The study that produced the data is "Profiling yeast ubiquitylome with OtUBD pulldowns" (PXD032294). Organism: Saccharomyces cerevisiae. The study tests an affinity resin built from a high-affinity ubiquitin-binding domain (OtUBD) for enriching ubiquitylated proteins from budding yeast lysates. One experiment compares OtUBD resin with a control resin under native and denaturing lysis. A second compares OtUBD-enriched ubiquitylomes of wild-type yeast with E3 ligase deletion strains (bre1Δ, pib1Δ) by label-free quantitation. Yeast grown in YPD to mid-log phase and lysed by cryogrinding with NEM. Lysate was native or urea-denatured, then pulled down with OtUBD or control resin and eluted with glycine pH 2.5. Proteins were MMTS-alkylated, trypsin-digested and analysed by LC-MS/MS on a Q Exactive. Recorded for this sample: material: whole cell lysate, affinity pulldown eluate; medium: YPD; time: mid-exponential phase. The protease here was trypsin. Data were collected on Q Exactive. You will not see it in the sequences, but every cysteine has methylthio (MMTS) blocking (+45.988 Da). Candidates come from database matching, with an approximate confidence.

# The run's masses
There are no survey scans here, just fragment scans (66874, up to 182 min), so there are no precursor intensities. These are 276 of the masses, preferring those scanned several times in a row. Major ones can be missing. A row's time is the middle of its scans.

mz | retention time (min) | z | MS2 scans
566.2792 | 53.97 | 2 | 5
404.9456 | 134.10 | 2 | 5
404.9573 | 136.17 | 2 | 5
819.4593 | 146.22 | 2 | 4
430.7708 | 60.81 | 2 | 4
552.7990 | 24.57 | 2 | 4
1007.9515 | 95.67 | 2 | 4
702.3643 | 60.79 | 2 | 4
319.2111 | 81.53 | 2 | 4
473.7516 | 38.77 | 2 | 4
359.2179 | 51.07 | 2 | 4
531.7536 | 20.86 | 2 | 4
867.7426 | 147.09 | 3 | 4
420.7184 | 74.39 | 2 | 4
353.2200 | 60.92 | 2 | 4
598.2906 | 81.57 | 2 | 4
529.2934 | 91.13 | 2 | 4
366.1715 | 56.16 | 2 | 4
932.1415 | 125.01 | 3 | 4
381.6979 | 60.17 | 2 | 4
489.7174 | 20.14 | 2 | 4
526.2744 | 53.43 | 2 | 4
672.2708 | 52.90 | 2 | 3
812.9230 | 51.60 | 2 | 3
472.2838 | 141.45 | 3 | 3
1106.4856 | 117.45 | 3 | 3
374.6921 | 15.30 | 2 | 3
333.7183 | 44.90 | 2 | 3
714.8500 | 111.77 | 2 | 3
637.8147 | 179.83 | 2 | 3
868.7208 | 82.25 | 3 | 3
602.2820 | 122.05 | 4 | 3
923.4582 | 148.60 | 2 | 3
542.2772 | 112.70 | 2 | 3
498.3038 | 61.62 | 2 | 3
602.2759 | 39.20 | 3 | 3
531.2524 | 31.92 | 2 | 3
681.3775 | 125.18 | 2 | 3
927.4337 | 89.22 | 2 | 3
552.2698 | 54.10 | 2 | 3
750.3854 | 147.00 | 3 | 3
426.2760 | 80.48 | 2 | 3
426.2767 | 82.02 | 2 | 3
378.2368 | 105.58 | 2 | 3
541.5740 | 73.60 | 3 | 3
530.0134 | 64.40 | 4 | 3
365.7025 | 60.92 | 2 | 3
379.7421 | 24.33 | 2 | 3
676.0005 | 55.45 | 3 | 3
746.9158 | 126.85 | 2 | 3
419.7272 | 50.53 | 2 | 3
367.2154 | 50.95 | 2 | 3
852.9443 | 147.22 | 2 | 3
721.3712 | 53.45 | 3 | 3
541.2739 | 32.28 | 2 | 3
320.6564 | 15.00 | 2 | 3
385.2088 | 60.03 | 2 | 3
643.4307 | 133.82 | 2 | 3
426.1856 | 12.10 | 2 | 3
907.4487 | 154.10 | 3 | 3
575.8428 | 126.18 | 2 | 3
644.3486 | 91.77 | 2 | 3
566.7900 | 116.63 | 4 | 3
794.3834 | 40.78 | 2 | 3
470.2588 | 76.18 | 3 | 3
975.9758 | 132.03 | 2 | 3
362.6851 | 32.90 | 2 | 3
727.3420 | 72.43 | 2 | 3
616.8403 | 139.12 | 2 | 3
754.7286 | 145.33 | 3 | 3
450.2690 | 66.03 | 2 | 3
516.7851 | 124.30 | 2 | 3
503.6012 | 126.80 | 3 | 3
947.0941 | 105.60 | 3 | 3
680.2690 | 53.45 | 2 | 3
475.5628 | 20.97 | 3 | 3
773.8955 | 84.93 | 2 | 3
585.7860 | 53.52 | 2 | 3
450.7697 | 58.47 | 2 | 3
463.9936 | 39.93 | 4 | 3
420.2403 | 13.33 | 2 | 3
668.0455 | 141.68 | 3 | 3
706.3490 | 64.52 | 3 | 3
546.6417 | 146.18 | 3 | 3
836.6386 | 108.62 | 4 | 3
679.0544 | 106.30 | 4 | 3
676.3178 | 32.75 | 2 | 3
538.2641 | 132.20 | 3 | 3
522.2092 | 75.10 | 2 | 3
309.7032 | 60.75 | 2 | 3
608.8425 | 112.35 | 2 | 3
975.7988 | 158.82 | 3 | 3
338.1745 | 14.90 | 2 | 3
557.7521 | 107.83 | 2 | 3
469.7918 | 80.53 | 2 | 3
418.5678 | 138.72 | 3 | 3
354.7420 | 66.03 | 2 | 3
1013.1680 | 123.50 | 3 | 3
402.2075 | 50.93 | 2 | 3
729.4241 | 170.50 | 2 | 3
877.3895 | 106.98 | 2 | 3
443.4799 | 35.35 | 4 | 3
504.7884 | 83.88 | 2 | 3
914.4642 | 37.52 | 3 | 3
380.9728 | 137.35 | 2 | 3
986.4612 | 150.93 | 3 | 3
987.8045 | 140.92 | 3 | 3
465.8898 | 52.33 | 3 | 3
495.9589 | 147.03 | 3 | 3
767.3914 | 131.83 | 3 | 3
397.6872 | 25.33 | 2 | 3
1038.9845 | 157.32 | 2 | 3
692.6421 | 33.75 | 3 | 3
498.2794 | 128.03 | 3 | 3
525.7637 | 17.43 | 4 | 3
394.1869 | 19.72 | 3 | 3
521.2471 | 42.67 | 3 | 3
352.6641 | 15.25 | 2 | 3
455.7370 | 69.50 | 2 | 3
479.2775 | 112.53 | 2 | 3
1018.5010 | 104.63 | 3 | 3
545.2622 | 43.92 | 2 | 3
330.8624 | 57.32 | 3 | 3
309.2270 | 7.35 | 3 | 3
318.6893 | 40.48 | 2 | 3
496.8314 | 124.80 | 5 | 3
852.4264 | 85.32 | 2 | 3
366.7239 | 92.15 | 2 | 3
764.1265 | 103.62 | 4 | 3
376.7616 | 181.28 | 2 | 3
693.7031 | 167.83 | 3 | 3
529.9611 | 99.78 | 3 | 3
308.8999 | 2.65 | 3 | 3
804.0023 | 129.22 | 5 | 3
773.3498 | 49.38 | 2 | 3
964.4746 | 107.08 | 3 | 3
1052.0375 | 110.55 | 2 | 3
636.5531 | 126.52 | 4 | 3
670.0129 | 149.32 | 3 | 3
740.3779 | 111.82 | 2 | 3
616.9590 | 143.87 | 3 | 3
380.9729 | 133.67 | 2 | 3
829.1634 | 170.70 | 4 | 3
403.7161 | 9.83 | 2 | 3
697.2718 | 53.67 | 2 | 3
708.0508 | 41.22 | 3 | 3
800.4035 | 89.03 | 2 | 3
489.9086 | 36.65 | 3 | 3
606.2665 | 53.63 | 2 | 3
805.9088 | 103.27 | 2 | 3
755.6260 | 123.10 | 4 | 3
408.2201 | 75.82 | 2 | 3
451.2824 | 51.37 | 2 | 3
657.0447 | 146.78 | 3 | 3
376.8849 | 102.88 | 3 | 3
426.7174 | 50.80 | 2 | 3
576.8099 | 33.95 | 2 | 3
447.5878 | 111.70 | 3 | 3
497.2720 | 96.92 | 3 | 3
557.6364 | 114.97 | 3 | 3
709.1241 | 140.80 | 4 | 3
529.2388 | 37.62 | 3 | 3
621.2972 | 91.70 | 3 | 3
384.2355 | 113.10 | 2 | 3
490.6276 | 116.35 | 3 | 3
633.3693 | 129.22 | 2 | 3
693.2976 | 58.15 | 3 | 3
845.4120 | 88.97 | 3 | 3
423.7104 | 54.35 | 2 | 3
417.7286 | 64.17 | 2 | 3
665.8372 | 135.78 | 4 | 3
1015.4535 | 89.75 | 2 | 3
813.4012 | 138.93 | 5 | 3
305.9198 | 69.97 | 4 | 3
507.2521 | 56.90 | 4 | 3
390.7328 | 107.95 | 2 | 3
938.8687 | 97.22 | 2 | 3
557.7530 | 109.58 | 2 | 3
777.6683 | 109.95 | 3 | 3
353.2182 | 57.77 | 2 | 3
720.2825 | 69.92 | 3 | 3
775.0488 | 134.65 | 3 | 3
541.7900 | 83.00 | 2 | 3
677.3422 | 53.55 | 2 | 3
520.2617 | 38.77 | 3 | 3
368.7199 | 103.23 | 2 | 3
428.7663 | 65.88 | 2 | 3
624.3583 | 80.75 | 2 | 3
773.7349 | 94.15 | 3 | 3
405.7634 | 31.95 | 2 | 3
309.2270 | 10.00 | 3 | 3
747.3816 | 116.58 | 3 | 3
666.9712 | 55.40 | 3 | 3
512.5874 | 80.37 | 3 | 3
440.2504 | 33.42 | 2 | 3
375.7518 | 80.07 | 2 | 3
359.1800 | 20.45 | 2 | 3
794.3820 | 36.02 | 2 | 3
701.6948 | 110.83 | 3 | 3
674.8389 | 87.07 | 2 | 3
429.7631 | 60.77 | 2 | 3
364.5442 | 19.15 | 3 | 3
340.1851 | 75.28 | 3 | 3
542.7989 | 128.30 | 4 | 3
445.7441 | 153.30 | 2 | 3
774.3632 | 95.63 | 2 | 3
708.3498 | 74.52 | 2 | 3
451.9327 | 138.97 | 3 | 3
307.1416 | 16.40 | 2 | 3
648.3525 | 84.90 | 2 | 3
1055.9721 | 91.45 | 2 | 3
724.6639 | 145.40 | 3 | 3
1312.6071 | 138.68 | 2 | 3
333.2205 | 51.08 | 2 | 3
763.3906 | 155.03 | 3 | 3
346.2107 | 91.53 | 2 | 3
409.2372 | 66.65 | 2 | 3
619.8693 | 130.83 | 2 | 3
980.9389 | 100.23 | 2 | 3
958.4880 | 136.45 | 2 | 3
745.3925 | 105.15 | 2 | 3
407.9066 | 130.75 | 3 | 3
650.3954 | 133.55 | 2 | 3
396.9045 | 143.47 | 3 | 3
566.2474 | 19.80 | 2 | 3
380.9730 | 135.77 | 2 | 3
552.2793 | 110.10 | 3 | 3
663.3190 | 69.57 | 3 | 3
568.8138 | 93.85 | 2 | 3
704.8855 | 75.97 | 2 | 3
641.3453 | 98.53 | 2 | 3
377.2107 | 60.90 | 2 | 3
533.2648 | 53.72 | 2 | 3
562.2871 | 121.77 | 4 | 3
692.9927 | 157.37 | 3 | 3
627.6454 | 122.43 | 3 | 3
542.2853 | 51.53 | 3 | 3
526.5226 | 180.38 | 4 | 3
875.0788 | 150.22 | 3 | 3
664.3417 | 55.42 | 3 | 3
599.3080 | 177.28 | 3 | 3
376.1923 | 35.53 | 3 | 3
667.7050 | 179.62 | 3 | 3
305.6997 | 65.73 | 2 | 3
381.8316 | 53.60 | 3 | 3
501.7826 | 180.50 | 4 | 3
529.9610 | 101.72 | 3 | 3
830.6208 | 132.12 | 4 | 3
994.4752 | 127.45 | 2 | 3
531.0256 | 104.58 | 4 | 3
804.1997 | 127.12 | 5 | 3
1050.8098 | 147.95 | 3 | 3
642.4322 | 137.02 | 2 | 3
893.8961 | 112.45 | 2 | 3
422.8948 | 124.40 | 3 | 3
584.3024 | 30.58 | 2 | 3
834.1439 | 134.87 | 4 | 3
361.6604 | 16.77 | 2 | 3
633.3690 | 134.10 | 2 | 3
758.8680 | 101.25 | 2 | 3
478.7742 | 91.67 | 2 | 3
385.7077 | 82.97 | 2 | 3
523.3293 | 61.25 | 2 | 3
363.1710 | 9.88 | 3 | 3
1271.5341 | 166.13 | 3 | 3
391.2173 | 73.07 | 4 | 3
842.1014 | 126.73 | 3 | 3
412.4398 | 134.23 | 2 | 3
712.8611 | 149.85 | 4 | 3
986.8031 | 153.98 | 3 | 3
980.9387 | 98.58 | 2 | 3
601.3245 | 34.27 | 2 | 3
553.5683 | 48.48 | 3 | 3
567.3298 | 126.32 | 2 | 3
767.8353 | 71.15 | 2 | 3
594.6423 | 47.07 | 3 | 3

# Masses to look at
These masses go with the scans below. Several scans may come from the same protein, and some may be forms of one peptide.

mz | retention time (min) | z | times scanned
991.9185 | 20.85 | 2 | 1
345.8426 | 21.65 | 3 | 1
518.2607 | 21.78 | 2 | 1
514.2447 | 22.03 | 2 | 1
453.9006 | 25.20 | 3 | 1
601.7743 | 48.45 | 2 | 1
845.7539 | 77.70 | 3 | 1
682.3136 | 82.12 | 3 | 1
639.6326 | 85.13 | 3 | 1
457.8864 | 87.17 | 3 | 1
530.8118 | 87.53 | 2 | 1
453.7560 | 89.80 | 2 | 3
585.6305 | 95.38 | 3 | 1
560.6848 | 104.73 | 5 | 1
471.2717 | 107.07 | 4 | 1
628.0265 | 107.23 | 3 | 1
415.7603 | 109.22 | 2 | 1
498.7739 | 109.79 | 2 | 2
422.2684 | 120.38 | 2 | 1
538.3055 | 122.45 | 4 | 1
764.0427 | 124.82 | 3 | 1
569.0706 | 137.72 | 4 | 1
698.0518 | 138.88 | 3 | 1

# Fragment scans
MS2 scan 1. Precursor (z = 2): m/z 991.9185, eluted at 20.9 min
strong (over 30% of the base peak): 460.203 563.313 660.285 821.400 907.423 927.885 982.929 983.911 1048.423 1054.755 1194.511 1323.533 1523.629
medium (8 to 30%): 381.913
Matched peaks: 563.313 -> y5, 821.400 -> y7 +EE, 1194.511 -> y10 +EED, 1523.629 -> y13 +AEE, 460.203 -> b4, 660.285 -> b6 +AE
Putative peptide: KSEDAEEEEDEESSNKK (90%)
Source protein: Nuclear localization sequence-binding protein (NSR1, P27476)

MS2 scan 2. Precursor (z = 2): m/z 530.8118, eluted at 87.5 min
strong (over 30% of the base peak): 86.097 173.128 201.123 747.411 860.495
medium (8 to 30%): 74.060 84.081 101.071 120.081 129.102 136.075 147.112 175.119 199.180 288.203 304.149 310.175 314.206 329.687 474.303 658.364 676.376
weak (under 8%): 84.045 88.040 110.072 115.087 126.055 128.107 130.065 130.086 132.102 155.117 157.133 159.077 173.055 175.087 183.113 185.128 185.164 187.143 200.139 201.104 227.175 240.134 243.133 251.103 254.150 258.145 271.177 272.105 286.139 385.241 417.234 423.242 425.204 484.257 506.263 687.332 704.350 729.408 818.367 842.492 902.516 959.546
Matched peaks: 175.119 -> y1 +R, 288.203 -> y2 +I, 474.303 -> y4 +SV, 676.376 -> y5 +W[Oxidation], 747.411 -> y6 +A, 860.495 -> y7 +L, 201.123 -> b2 +TV, 314.206 -> b3 +L, 385.241 -> b4 +A, 271.177 -> y2-NH3, 658.364 -> y5-H2O, 329.687 -> y5-H2O++, 729.408 -> y6-H2O, 842.492 -> y7-H2O, 183.113 -> b2-H2O, 74.060 -> a1, 173.128 -> a2, 157.133 -> int(LA-CO), 185.128 -> int(LA), 86.097 -> Imm-L/I
Putative peptide: TVLAW[Oxidation]SVIR (90%)
Source protein: Uridine permease (FUI1, P38196)

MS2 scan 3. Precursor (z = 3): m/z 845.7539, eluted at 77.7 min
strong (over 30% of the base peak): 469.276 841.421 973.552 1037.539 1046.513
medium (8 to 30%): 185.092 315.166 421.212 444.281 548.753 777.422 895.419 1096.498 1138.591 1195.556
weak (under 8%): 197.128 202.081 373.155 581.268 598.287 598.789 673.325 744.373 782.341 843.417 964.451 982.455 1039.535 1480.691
Matched peaks: 469.276 -> y4, 673.325 -> y6 +GM[Oxidation], 744.373 -> y7 +A, 841.421 -> y8 +P, 421.212 -> y8++, 1037.539 -> y10 +PV, 1138.591 -> y11 +T, 202.081 -> b2 +NS, 315.166 -> b3 +I, 782.341 -> b7, 895.419 -> b8 +L, 982.455 -> b9 +S, 1096.498 -> b10 +N, 548.753 -> b10++, 1195.556 -> b11 +V, 598.287 -> b11++, 777.422 -> y8-CH4SO, 964.451 -> b9-H2O, 1480.691 -> b14-H2O, 197.128 -> int(PV), 373.155 -> int(PAGM[Oxidation]), 598.789 -> b11++ iso1
Putative peptide: NSISQHDLSNVTTTPVPAGM[Oxidation]PPQK (99%)
Source protein: Protein WHI4 (WHI4, Q07655)

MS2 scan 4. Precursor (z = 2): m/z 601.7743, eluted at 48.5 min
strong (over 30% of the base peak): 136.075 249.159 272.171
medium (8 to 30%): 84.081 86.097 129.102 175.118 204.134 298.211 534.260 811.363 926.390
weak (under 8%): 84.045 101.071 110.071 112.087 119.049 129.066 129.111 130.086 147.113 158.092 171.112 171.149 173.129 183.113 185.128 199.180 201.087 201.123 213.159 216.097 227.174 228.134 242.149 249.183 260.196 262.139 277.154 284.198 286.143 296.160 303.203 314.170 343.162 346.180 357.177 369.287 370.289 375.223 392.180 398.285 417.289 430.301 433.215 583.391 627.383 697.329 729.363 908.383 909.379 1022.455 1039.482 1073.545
Matched peaks: 175.118 -> y1 +R, 346.180 -> y3 +GN, 433.215 -> y4 +S, 534.260 -> y5 +T, 697.329 -> y6 +Y, 811.363 -> y7 +N, 926.390 -> y8 +D, 1039.482 -> y9 +L, 277.154 -> b2 +YL, 392.180 -> b3 +D, 158.092 -> y1-NH3, 908.383 -> y8-H2O, 909.379 -> y8-NH3, 1022.455 -> y9-NH3, 249.159 -> a2, 343.162 -> int(LDN), 86.097 -> Imm-L/I, 112.087 -> Imm-R-NH3, 136.075 -> Imm-Y
Putative peptide: YLDNYTSGNR (99%)
Source protein: Uridine permease (FUI1, P38196)

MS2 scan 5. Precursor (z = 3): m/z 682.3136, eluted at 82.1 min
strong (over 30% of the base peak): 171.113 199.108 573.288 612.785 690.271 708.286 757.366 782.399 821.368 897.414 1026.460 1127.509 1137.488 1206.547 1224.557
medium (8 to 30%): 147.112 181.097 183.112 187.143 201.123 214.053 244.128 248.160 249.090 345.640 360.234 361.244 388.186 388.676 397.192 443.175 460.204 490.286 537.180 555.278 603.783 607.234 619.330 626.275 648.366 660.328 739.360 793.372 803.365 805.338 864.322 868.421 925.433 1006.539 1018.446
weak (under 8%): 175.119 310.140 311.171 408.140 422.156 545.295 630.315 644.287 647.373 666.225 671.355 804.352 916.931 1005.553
Matched peaks: 147.112 -> y1 +K, 248.160 -> y2 +T, 361.244 -> y3 +I, 490.286 -> y4 +E, 619.330 -> y5 +E, 782.399 -> y6 +Y, 897.414 -> y7 +D, 1026.460 -> y8 +E, 1127.509 -> y9 +T, 1224.557 -> y10 +P, 612.785 -> y10++, 249.090 -> b2 +TM[Oxidation], 607.234 -> b5 +KDD, 708.286 -> b6 +T, 821.368 -> b7 +I, 1206.547 -> y10-H2O, 603.783 -> y10-H2O++, 644.287 -> b6-CH4SO, 690.271 -> b6-H2O, 345.640 -> b6-H2O++, 757.366 -> b7-CH4SO, 803.365 -> b7-H2O, 793.372 -> a7, 171.113 -> int(PT-CO), 181.097 -> int(PT-H2O), 199.108 -> int(PT), 244.128 -> int(KD), 408.140 -> int(EDY), 422.156 -> int(YEE), 443.175 -> int(PTED), 460.204 -> int(KDDT), 537.180 -> int(EDYE)
Putative peptide: TM[Oxidation]KDDTIPTEDYEEITK (99%)
Source protein: Uridine permease (FUI1, P38196)

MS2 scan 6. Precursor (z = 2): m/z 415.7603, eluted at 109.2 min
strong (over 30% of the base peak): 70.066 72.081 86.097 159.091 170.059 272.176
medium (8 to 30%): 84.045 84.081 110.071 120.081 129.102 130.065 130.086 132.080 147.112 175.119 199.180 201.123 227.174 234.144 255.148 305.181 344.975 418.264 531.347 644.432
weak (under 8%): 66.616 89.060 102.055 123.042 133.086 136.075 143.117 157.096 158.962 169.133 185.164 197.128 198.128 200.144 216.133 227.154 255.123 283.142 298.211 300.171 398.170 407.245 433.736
Matched peaks: 147.112 -> y1 +K, 234.144 -> y2 +S, 305.181 -> y3 +A, 418.264 -> y4 +I, 531.347 -> y5 +L, 644.432 -> y6 +L, 300.171 -> b2 +WL, 129.102 -> y1-H2O, 130.086 -> y1-NH3, 216.133 -> y2-H2O, 201.123 -> y4-NH3++, 272.176 -> a2, 407.245 -> p-NH3++, 199.180 -> int(LL-CO), 227.174 -> int(LL), 298.211 -> int(LIA), 84.081 -> Imm-K-NH3, 86.097 -> Imm-L/I, 159.091 -> Imm-W
Putative peptide: WLLIASK (99%)
Source protein: Factor arrest protein 8 (FAR8, Q05040)

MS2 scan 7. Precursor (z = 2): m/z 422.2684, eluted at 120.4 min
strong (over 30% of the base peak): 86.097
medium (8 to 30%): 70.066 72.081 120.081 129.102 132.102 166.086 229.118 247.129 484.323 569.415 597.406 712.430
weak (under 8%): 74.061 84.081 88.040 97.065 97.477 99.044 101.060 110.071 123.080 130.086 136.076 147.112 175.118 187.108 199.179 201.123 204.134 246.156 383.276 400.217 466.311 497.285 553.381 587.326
Matched peaks: 132.102 -> y1 +L, 247.129 -> y2 +D, 383.276 -> b3 +RIL, 484.323 -> b4 +T, 597.406 -> b5 +L, 712.430 -> b6 +D, 229.118 -> y2-H2O, 466.311 -> b4-H2O, 569.415 -> a5, 74.061 -> Imm-T, 86.097 -> Imm-L/I, 88.040 -> Imm-D
Putative peptide: RILTLDL (45%); alternatively RLITIDL (45%)
Mass alone cannot separate the I and L versions.
Source protein: Probable ADP-ribose 1''-phosphate phosphatase YML087W (YMR087W, Q04299) (or a close relative)

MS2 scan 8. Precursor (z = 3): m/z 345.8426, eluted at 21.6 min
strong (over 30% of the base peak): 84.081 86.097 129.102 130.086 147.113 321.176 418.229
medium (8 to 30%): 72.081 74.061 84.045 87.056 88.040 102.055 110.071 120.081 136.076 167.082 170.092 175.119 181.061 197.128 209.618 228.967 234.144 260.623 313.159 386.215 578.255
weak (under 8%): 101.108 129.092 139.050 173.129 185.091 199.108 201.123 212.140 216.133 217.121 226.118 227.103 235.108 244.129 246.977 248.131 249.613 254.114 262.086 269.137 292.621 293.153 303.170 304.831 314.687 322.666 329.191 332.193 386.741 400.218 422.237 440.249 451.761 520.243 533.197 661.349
Matched peaks: 147.113 -> y1 +K, 74.061 -> y1++, 234.144 -> y2 +S, 321.176 -> y3 +S, 418.229 -> y4 +P, 209.618 -> y4++, 661.349 -> y6 +KD, 262.086 -> b2 +NM[Oxidation], 129.102 -> y1-H2O, 130.086 -> y1-NH3, 216.133 -> y2-H2O, 217.121 -> y2-NH3, 400.218 -> y4-H2O, 322.666 -> y6-NH3++, 87.056 -> a1, 167.082 -> int(PS-H2O), 185.091 -> int(PS), 244.129 -> int(KD), 84.081 -> Imm-K-NH3, 86.097 -> Imm-L/I, 88.040 -> Imm-D, 101.108 -> Imm-K
Putative peptide: NM[Oxidation]LKDPSSK (99%)
Source protein: 2-isopropylmalate synthase (LEU4, P06208)

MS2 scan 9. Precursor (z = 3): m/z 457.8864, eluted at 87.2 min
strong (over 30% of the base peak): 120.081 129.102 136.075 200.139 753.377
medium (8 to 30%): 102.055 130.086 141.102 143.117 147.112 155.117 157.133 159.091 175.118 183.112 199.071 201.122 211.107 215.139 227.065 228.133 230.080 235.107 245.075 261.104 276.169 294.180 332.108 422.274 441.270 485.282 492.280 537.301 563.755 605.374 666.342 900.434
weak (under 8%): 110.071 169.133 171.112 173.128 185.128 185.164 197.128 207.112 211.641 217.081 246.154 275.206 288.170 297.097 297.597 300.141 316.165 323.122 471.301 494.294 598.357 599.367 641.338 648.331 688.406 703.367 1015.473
Matched peaks: 147.112 -> y1 +K, 275.206 -> y2 +K, 422.274 -> y3 +F, 211.641 -> y3++, 537.301 -> y4 +D, 666.342 -> y5 +E, 753.377 -> y6 +S, 900.434 -> y7 +F, 1015.473 -> y8 +D, 228.133 -> b2 +NI, 129.102 -> y1-H2O, 130.086 -> y1-NH3, 648.331 -> y5-H2O, 563.755 -> y9-H2O++, 211.107 -> b2-NH3, 200.139 -> a2, 199.071 -> int(SE-H2O), 207.112 -> int(FS-CO), 217.081 -> int(SE), 227.065 -> int(ED-H2O), 235.107 -> int(FS), 245.075 -> int(ED), 276.169 -> int(FK), 332.108 -> int(SED), 102.055 -> Imm-E, 120.081 -> Imm-F
Putative peptide: NIEDFSEDFKK (99%)
Source protein: Protein MGA2 (MGA2, P40578)

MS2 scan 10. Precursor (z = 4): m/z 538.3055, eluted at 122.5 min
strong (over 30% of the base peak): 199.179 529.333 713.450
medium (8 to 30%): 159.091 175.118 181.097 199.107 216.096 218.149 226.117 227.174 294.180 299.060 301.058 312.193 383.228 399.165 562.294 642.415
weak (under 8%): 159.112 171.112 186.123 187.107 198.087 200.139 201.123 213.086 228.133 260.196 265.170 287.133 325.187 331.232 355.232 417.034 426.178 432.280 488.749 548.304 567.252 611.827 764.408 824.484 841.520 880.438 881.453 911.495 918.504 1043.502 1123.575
Matched peaks: 218.149 -> y2 +AK, 331.232 -> y3 +L, 432.280 -> y4 +T, 529.333 -> y5 +P, 265.170 -> y5++, 642.415 -> y6 +L, 713.450 -> y7 +A, 841.520 -> y8 +Q, 186.123 -> b2 +GK, 1123.575 -> b10, 562.294 -> b10++, 611.827 -> b11++ +V, 200.139 -> y2-H2O, 201.123 -> y2-NH3, 824.484 -> y8-NH3, 159.112 -> int(SV-CO), 171.112 -> int(PT-CO), 181.097 -> int(PT-H2O), 187.107 -> int(SV), 198.087 -> int(SQ-H2O), 199.107 -> int(PT), 213.086 -> int(PD), 216.096 -> int(SQ), 226.117 -> int(PQ), 287.133 -> int(SQA), 294.180 -> int(LPT-H2O), 312.193 -> int(LPT), 383.228 -> int(ALPT), 399.165 -> int(PDW), 159.091 -> Imm-W
Putative peptide: GKKPQPDWSVVSQALPTLAK (99%)
Source protein: Importin subunit alpha (SRP1, Q02821)

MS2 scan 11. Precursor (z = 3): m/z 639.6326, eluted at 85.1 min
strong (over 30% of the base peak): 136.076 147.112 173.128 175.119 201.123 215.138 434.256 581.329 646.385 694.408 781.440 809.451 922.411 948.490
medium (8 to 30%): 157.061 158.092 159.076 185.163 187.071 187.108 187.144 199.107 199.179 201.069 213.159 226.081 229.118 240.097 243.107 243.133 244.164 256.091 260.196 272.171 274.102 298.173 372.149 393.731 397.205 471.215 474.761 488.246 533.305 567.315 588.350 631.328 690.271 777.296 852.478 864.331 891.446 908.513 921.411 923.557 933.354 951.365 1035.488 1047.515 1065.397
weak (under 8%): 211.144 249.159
Matched peaks: 147.112 -> y1 +K, 260.196 -> y2 +I, 434.256 -> y4 +SS, 581.329 -> y5 +F, 694.408 -> y6 +L, 781.440 -> y7 +S, 852.478 -> y8 +A, 690.271 -> b6, 777.296 -> b7 +S, 864.331 -> b8 +S, 951.365 -> b9 +S, 1065.397 -> b10 +N, 474.761 -> y9-H2O++, 933.354 -> b9-H2O
Putative peptide: SDDRESSSSNASLFSSIK (99%)
Source protein: Protein MAM3 (MAM3, Q12296)

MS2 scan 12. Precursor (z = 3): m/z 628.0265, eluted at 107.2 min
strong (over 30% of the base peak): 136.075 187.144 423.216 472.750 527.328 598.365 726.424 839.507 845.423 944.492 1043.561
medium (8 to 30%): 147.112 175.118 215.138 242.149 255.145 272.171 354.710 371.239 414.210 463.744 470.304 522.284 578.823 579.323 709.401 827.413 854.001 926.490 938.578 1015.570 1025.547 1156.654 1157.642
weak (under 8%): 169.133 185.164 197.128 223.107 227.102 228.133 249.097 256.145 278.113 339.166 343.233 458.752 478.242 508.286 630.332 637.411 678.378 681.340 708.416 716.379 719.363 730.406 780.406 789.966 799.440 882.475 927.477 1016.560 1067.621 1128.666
Matched peaks: 175.118 -> y1 +R, 272.171 -> y2 +P, 371.239 -> y3 +V, 470.304 -> y4 +V, 527.328 -> y5 +G, 598.365 -> y6 +A, 726.424 -> y7 +Q, 839.507 -> y8 +I, 938.578 -> y9 +V, 845.423 -> b7, 944.492 -> b8 +V, 472.750 -> b8++, 1043.561 -> b9 +V, 522.284 -> b9++, 1156.654 -> b10 +I, 578.823 -> b10++, 678.378 -> b12++ +QA, 255.145 -> y2-NH3, 709.401 -> y7-NH3, 249.097 -> b2-H2O, 827.413 -> b7-H2O, 414.210 -> b7-H2O++, 926.490 -> b8-H2O, 463.744 -> b8-H2O++, 1025.547 -> b9-H2O, 1015.570 -> a9, 169.133 -> int(VP-CO), 197.128 -> int(VP), 228.133 -> int(AGV), 242.149 -> int(IQ), 579.323 -> b10++ iso1
Putative peptide: EHRPPIDVVIQAGVVPR (99%)
Source protein: Importin subunit alpha (SRP1, Q02821)

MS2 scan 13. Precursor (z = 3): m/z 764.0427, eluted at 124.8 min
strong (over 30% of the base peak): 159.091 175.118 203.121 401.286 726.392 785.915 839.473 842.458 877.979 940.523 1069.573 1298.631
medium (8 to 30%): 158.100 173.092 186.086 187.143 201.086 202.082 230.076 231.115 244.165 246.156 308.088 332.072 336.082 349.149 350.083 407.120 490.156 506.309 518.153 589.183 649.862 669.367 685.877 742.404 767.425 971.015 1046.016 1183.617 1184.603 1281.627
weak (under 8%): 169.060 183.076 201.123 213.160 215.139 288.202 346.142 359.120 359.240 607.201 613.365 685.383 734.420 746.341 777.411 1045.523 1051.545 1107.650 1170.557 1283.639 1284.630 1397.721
Matched peaks: 175.118 -> y1 +R, 288.202 -> y2 +I, 401.286 -> y3 +I, 613.365 -> y5 +PD, 649.862 -> y12++, 685.383 -> y13++ +A, 742.404 -> y14++ +N, 785.915 -> y15++ +S, 842.458 -> y16++ +I, 877.979 -> y17++ +A, 971.015 -> y18++ +W, 1045.523 -> y19++ +C, 201.086 -> b2 +EA, 350.083 -> b3 +C, 607.201 -> b5 +WA, 777.411 -> y15-NH3++, 183.076 -> b2-H2O, 332.072 -> b3-H2O, 518.153 -> b4-H2O, 589.183 -> b5-H2O, 173.092 -> a2, 202.082 -> int(SGG), 407.120 -> int(ACW), 159.091 -> Imm-W
Putative peptide: EACWAISNASSGGLQRPDIIR (99%)
Source protein: Importin subunit alpha (SRP1, Q02821)

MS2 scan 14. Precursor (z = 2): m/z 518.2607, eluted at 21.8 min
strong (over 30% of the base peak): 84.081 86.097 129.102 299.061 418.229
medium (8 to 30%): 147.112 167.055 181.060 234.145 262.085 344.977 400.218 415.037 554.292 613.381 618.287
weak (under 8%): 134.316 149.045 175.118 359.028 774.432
The same neutral mass as scan 8, in a different charge state and at about the same time. The peaks in common include that scan's b2, y1, y2 and y4.
Matched peaks: 147.112 -> y1 +K, 234.145 -> y2 +S, 418.229 -> y4 +PS, 774.432 -> y7 +LKD, 262.085 -> b2 +NM[Oxidation], 618.287 -> b5 +LKD, 129.102 -> y1-H2O, 400.218 -> y4-H2O, 554.292 -> b5-CH4SO, 84.081 -> Imm-K-NH3, 86.097 -> Imm-L/I
Putative peptide: NM[Oxidation]LKDPSSK (99%)
Source protein: 2-isopropylmalate synthase (LEU4, P06208)

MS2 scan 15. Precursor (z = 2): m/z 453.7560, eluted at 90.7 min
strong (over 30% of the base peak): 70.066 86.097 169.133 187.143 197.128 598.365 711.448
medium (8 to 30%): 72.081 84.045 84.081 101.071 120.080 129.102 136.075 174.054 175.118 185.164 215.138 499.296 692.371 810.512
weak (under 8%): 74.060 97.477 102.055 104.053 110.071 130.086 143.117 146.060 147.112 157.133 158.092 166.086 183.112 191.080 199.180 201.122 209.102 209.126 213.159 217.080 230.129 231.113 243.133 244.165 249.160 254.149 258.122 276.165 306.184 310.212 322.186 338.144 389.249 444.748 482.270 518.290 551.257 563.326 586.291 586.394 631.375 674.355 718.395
Matched peaks: 175.118 -> y1 +R, 322.186 -> y2 +F, 563.326 -> y4 +LQ, 692.371 -> y5 +E, 215.138 -> b2 +TI, 158.092 -> y1-NH3, 674.355 -> y5-H2O, 197.128 -> b2-H2O, 74.060 -> a1, 187.143 -> a2, 444.748 -> p-H2O++, 84.045 -> Imm-E-H2O, 86.097 -> Imm-L/I, 101.071 -> Imm-Q, 102.055 -> Imm-E, 120.080 -> Imm-F
Putative peptide: TIELQFR (85%); alternatively anything else (15%)
Source protein: Transcription initiation factor TFIID subunit 8 (TAF8, Q03750)

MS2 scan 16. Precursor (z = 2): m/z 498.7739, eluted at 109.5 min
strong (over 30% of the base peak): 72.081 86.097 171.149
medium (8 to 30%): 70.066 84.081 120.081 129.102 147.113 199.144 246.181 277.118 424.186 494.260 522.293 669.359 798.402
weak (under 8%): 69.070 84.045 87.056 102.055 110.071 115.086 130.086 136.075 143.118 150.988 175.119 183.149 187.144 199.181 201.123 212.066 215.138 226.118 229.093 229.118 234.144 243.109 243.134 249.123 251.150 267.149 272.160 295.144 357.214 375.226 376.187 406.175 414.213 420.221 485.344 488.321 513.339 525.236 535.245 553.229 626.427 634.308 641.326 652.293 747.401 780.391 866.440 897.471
Matched peaks: 147.113 -> y1 +K, 246.181 -> y2 +V, 375.226 -> y3 +E, 522.293 -> y4 +F, 669.359 -> y5 +F, 798.402 -> y6 +E, 897.471 -> y7 +V, 199.144 -> b2 +VV, 129.102 -> y1-H2O, 130.086 -> y1-NH3, 357.214 -> y3-H2O, 780.391 -> y6-H2O, 171.149 -> a2, 201.123 -> int(VE-CO), 229.118 -> int(VE), 249.123 -> int(EF-CO), 267.149 -> int(FF-CO), 277.118 -> int(EF), 295.144 -> int(FF), 376.187 -> int(VEF), 406.175 -> int(EFF-H2O), 424.186 -> int(EFF), 553.229 -> int(EFFE), 72.081 -> Imm-V, 84.045 -> Imm-E-H2O, 84.081 -> Imm-K-NH3, 102.055 -> Imm-E, 120.081 -> Imm-F
Putative peptide: VVEFFEVK (99%)
Source protein: Uridine permease (FUI1, P38196)

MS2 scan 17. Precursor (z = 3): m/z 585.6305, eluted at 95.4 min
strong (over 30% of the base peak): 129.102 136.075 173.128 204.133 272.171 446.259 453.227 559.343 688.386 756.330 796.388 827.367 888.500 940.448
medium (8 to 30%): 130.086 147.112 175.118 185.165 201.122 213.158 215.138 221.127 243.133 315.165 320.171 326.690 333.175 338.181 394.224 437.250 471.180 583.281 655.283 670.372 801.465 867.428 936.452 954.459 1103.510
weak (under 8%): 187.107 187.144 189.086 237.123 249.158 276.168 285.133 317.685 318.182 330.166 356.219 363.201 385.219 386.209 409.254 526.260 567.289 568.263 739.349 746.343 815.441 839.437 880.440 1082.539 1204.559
Matched peaks: 175.118 -> y1 +R, 453.227 -> y3 +MF, 655.283 -> y5 +SD, 756.330 -> y6 +T, 827.367 -> y7 +A, 940.448 -> y8 +L, 1103.510 -> y9 +Y, 1204.559 -> y10 +T, 276.168 -> b5++, 326.690 -> b6++ +T, 815.441 -> b7 +Y, 317.685 -> b6-H2O++, 318.182 -> b6-NH3++, 136.075 -> Imm-Y
Putative peptide: KATIHTYLATSDMFR (90%)
Source protein: 2-isopropylmalate synthase (LEU4, P06208)

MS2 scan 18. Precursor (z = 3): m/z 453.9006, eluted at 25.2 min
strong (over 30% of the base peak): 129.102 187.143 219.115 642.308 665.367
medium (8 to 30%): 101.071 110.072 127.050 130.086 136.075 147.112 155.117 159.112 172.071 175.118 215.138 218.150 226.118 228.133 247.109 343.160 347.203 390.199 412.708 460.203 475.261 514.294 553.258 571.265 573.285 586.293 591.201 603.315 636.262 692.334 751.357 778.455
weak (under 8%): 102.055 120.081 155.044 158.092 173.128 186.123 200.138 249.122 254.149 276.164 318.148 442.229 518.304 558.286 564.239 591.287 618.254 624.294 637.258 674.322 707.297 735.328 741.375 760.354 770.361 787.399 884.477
Matched peaks: 175.118 -> y1 +R, 276.164 -> y2 +T, 347.203 -> y3 +A, 475.261 -> y4 +Q, 603.315 -> y5 +Q, 787.399 -> y7 +PS, 215.138 -> b2 +LT, 573.285 -> b5 +KDD, 158.092 -> y1-NH3, 586.293 -> y5-NH3, 187.143 -> a2, 460.203 -> int(TKDD), 101.071 -> Imm-Q
Putative peptide: LTKDDPSQQATR (99%)
Source protein: 2-isopropylmalate synthase (LEU4, P06208) (or a close relative)

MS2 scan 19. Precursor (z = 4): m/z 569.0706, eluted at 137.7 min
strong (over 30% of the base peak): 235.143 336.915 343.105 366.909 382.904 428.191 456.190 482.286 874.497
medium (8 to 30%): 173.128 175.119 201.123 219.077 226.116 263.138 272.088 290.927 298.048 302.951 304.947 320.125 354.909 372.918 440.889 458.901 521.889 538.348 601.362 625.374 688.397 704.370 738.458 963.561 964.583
Matched peaks: 175.119 -> y1 +R, 538.348 -> y4 +HLI, 625.374 -> y5 +S, 738.458 -> y6 +L, 963.561 -> y8 +PQ, 482.286 -> y8++, 201.123 -> b2 +IS, 704.370 -> b14++, 173.128 -> a2
Putative peptide: ISDSLVSLHSLSAPQLSHLIR (90%)
Source protein: Uncharacterized ATP-dependent helicase IRC20 (IRC20, Q06554)

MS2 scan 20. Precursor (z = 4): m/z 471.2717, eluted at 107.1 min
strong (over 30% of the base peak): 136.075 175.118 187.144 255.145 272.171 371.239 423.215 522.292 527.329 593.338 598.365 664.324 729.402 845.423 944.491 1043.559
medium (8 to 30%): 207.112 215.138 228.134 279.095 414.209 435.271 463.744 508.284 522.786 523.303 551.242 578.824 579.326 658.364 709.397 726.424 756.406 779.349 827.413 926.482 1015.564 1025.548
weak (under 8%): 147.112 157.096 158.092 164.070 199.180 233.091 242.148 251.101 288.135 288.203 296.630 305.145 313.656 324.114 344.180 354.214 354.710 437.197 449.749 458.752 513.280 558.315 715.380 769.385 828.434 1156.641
Same neutral mass as scan 12, in a different charge state and at about the same time. The peaks in common include scan 12's b10, b10++, y1, y2, y3, y5, y6 and y7.
Matched peaks: 175.118 -> y1 +R, 272.171 -> y2 +P, 371.239 -> y3 +V, 527.329 -> y5 +GV, 598.365 -> y6 +A, 726.424 -> y7 +Q, 845.423 -> b7, 944.491 -> b8 +V, 1043.559 -> b9 +V, 1156.641 -> b10 +I, 578.824 -> b10++, 158.092 -> y1-NH3, 255.145 -> y2-NH3, 354.214 -> y3-NH3, 709.397 -> y7-NH3, 827.413 -> b7-H2O, 414.209 -> b7-H2O++, 926.482 -> b8-H2O, 463.744 -> b8-H2O++, 1025.548 -> b9-H2O, 513.280 -> b9-H2O++, 1015.564 -> a9, 157.096 -> int(GV), 228.134 -> int(AGV), 242.148 -> int(IQ), 522.292 -> int(PPIDV), 579.326 -> b10++ iso1
Putative peptide: EHRPPIDVVIQAGVVPR (99%)
Source protein: Importin subunit alpha (SRP1, Q02821)

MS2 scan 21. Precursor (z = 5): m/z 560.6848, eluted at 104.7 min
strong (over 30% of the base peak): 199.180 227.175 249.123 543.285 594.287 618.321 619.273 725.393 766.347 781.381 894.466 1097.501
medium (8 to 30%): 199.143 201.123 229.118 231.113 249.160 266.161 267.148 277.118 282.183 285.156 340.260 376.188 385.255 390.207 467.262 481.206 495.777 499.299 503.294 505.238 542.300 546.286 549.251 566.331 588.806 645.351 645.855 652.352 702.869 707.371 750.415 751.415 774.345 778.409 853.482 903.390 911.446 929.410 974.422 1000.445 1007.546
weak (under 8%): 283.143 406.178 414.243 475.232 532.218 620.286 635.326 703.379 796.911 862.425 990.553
Matched peaks: 385.255 -> y3 +PIR, 499.299 -> y4 +N, 725.393 -> y6 +PE, 853.482 -> y7 +K, 990.553 -> y8 +H, 495.777 -> y8++, 588.806 -> y10++ +AD, 645.351 -> y11++ +L, 702.869 -> y12++ +D, 796.911 -> y14++ +ST, 911.446 -> y16++ +ND, 199.143 -> b2 +VV, 707.371 -> y6-H2O, 645.855 -> y11++ iso1
Putative peptide: VVEFFEVKNDSTDLADHKPENPIR (90%)
Source protein: Uridine permease (FUI1, P38196)

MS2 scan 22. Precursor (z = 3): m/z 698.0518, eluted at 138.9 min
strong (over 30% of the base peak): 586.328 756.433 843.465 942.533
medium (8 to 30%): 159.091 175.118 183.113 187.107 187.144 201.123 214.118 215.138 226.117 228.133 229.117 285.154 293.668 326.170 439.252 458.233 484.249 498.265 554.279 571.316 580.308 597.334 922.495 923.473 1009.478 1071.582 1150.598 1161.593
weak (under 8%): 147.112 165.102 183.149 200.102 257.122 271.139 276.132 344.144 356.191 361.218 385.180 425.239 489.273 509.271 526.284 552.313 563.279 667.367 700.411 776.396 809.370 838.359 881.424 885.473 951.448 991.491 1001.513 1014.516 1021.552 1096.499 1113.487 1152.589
Matched peaks: 175.118 -> y1 +R, 361.218 -> y3 +VS, 489.273 -> y4 +Q, 586.328 -> y5 +P, 293.668 -> y5++, 756.433 -> y7 +GL, 843.465 -> y8 +S, 942.533 -> y9 +V, 1071.582 -> y10 +E, 214.118 -> b2 +VN, 285.154 -> b3 +A, 356.191 -> b4 +A, 484.249 -> b5 +Q, 597.334 -> b6 +L, 922.495 -> b9 +PLD, 1150.598 -> b11 +VE, 580.308 -> b6-NH3, 187.107 -> int(VS), 200.102 -> int(AQ), 201.123 -> int(LD-CO), 226.117 -> int(PQ), 228.133 -> int(QV), 229.117 -> int(LD), 257.122 -> int(NAA), 271.139 -> int(AAQ), 326.170 -> int(PLD), 344.144 -> int(DVE), 385.180 -> int(NAAQ), 425.239 -> int(PLDV), 439.252 -> int(LPLD), 554.279 -> int(PLDVE)
Putative peptide: VNAAQLPLDVEVSGLPQVSR (99%)
Source protein: Protein MGA2 (MGA2, P40578)

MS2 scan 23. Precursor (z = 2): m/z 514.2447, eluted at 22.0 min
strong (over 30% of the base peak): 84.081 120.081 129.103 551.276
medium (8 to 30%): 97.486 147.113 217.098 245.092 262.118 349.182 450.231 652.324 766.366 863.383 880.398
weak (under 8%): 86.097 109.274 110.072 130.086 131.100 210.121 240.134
Matched peaks: 349.182 -> y3 +SSR, 450.231 -> y4 +T, 551.276 -> y5 +T, 652.324 -> y6 +T, 766.366 -> y7 +N, 262.118 -> b2 +FN, 863.383 -> y8-NH3, 245.092 -> b2-NH3, 120.081 -> Imm-F
Putative peptide: FNNTTTSSR (99%)
Source protein: Protein MGA2 (MGA2, P40578)

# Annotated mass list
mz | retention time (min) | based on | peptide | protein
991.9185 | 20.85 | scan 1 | KSEDAEEEEDEESSNKK | NSR1
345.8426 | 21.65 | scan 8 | NM[Oxidation]LKDPSSK | LEU4
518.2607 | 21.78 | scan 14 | NM[Oxidation]LKDPSSK | LEU4
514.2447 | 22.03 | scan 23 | FNNTTTSSR | MGA2
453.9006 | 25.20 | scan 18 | LTKDDPSQQATR | LEU4 (or a close relative)
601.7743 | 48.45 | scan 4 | YLDNYTSGNR | FUI1
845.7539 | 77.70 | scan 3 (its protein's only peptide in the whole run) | NSISQHDLSNVTTTPVPAGM[Oxidation]PPQK | WHI4 (rests on one peptide)
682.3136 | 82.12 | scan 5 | TM[Oxidation]KDDTIPTEDYEEITK | FUI1
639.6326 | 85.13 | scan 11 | SDDRESSSSNASLFSSIK | MAM3
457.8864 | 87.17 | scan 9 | NIEDFSEDFKK | MGA2
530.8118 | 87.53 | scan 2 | TVLAW[Oxidation]SVIR | FUI1
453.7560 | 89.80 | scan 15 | TIELQFR | TAF8
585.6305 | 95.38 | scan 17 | KATIHTYLATSDMFR | LEU4
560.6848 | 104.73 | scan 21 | VVEFFEVKNDSTDLADHKPENPIR | FUI1
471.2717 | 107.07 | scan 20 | EHRPPIDVVIQAGVVPR | SRP1
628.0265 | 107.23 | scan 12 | EHRPPIDVVIQAGVVPR | SRP1
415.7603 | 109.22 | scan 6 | WLLIASK | FAR8
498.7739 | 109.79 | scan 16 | VVEFFEVK | FUI1
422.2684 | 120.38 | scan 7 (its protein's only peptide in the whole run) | RILTLDL (I or L uncertain) | YMR087W (or a close relative) (rests on one peptide)
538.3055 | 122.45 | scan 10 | GKKPQPDWSVVSQALPTLAK | SRP1
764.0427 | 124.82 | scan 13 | EACWAISNASSGGLQRPDIIR | SRP1
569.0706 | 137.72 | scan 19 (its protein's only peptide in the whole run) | ISDSLVSLHSLSAPQLSHLIR | IRC20 (rests on one peptide)
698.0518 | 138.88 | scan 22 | VNAAQLPLDVEVSGLPQVSR | MGA2

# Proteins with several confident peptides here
- Scans 2, 4, 5, 16 and 21: 5 peptides of Uridine permease (FUI1, P38196). These scans cover residues 14-30, 75-98, 326-334 and 407-416 of its 639 residues.
- Scans 8, 14, 17 and 18: 3 peptides of 2-isopropylmalate synthase (LEU4, P06208). These scans cover residues 30-38, 150-164 and 189-200 of its 619 residues. 1 of the peptides could also come from a close relative.
- Scans 9, 22 and 23: 3 peptides of Protein MGA2 (MGA2, P40578). These scans cover residues 150-169, 208-218 and 348-356 of its 1113 residues.
- Scans 10, 12, 13 and 20: 3 peptides of Importin subunit alpha (SRP1, Q02821). These scans cover residues 118-134, 245-264 and 402-422 of its 542 residues.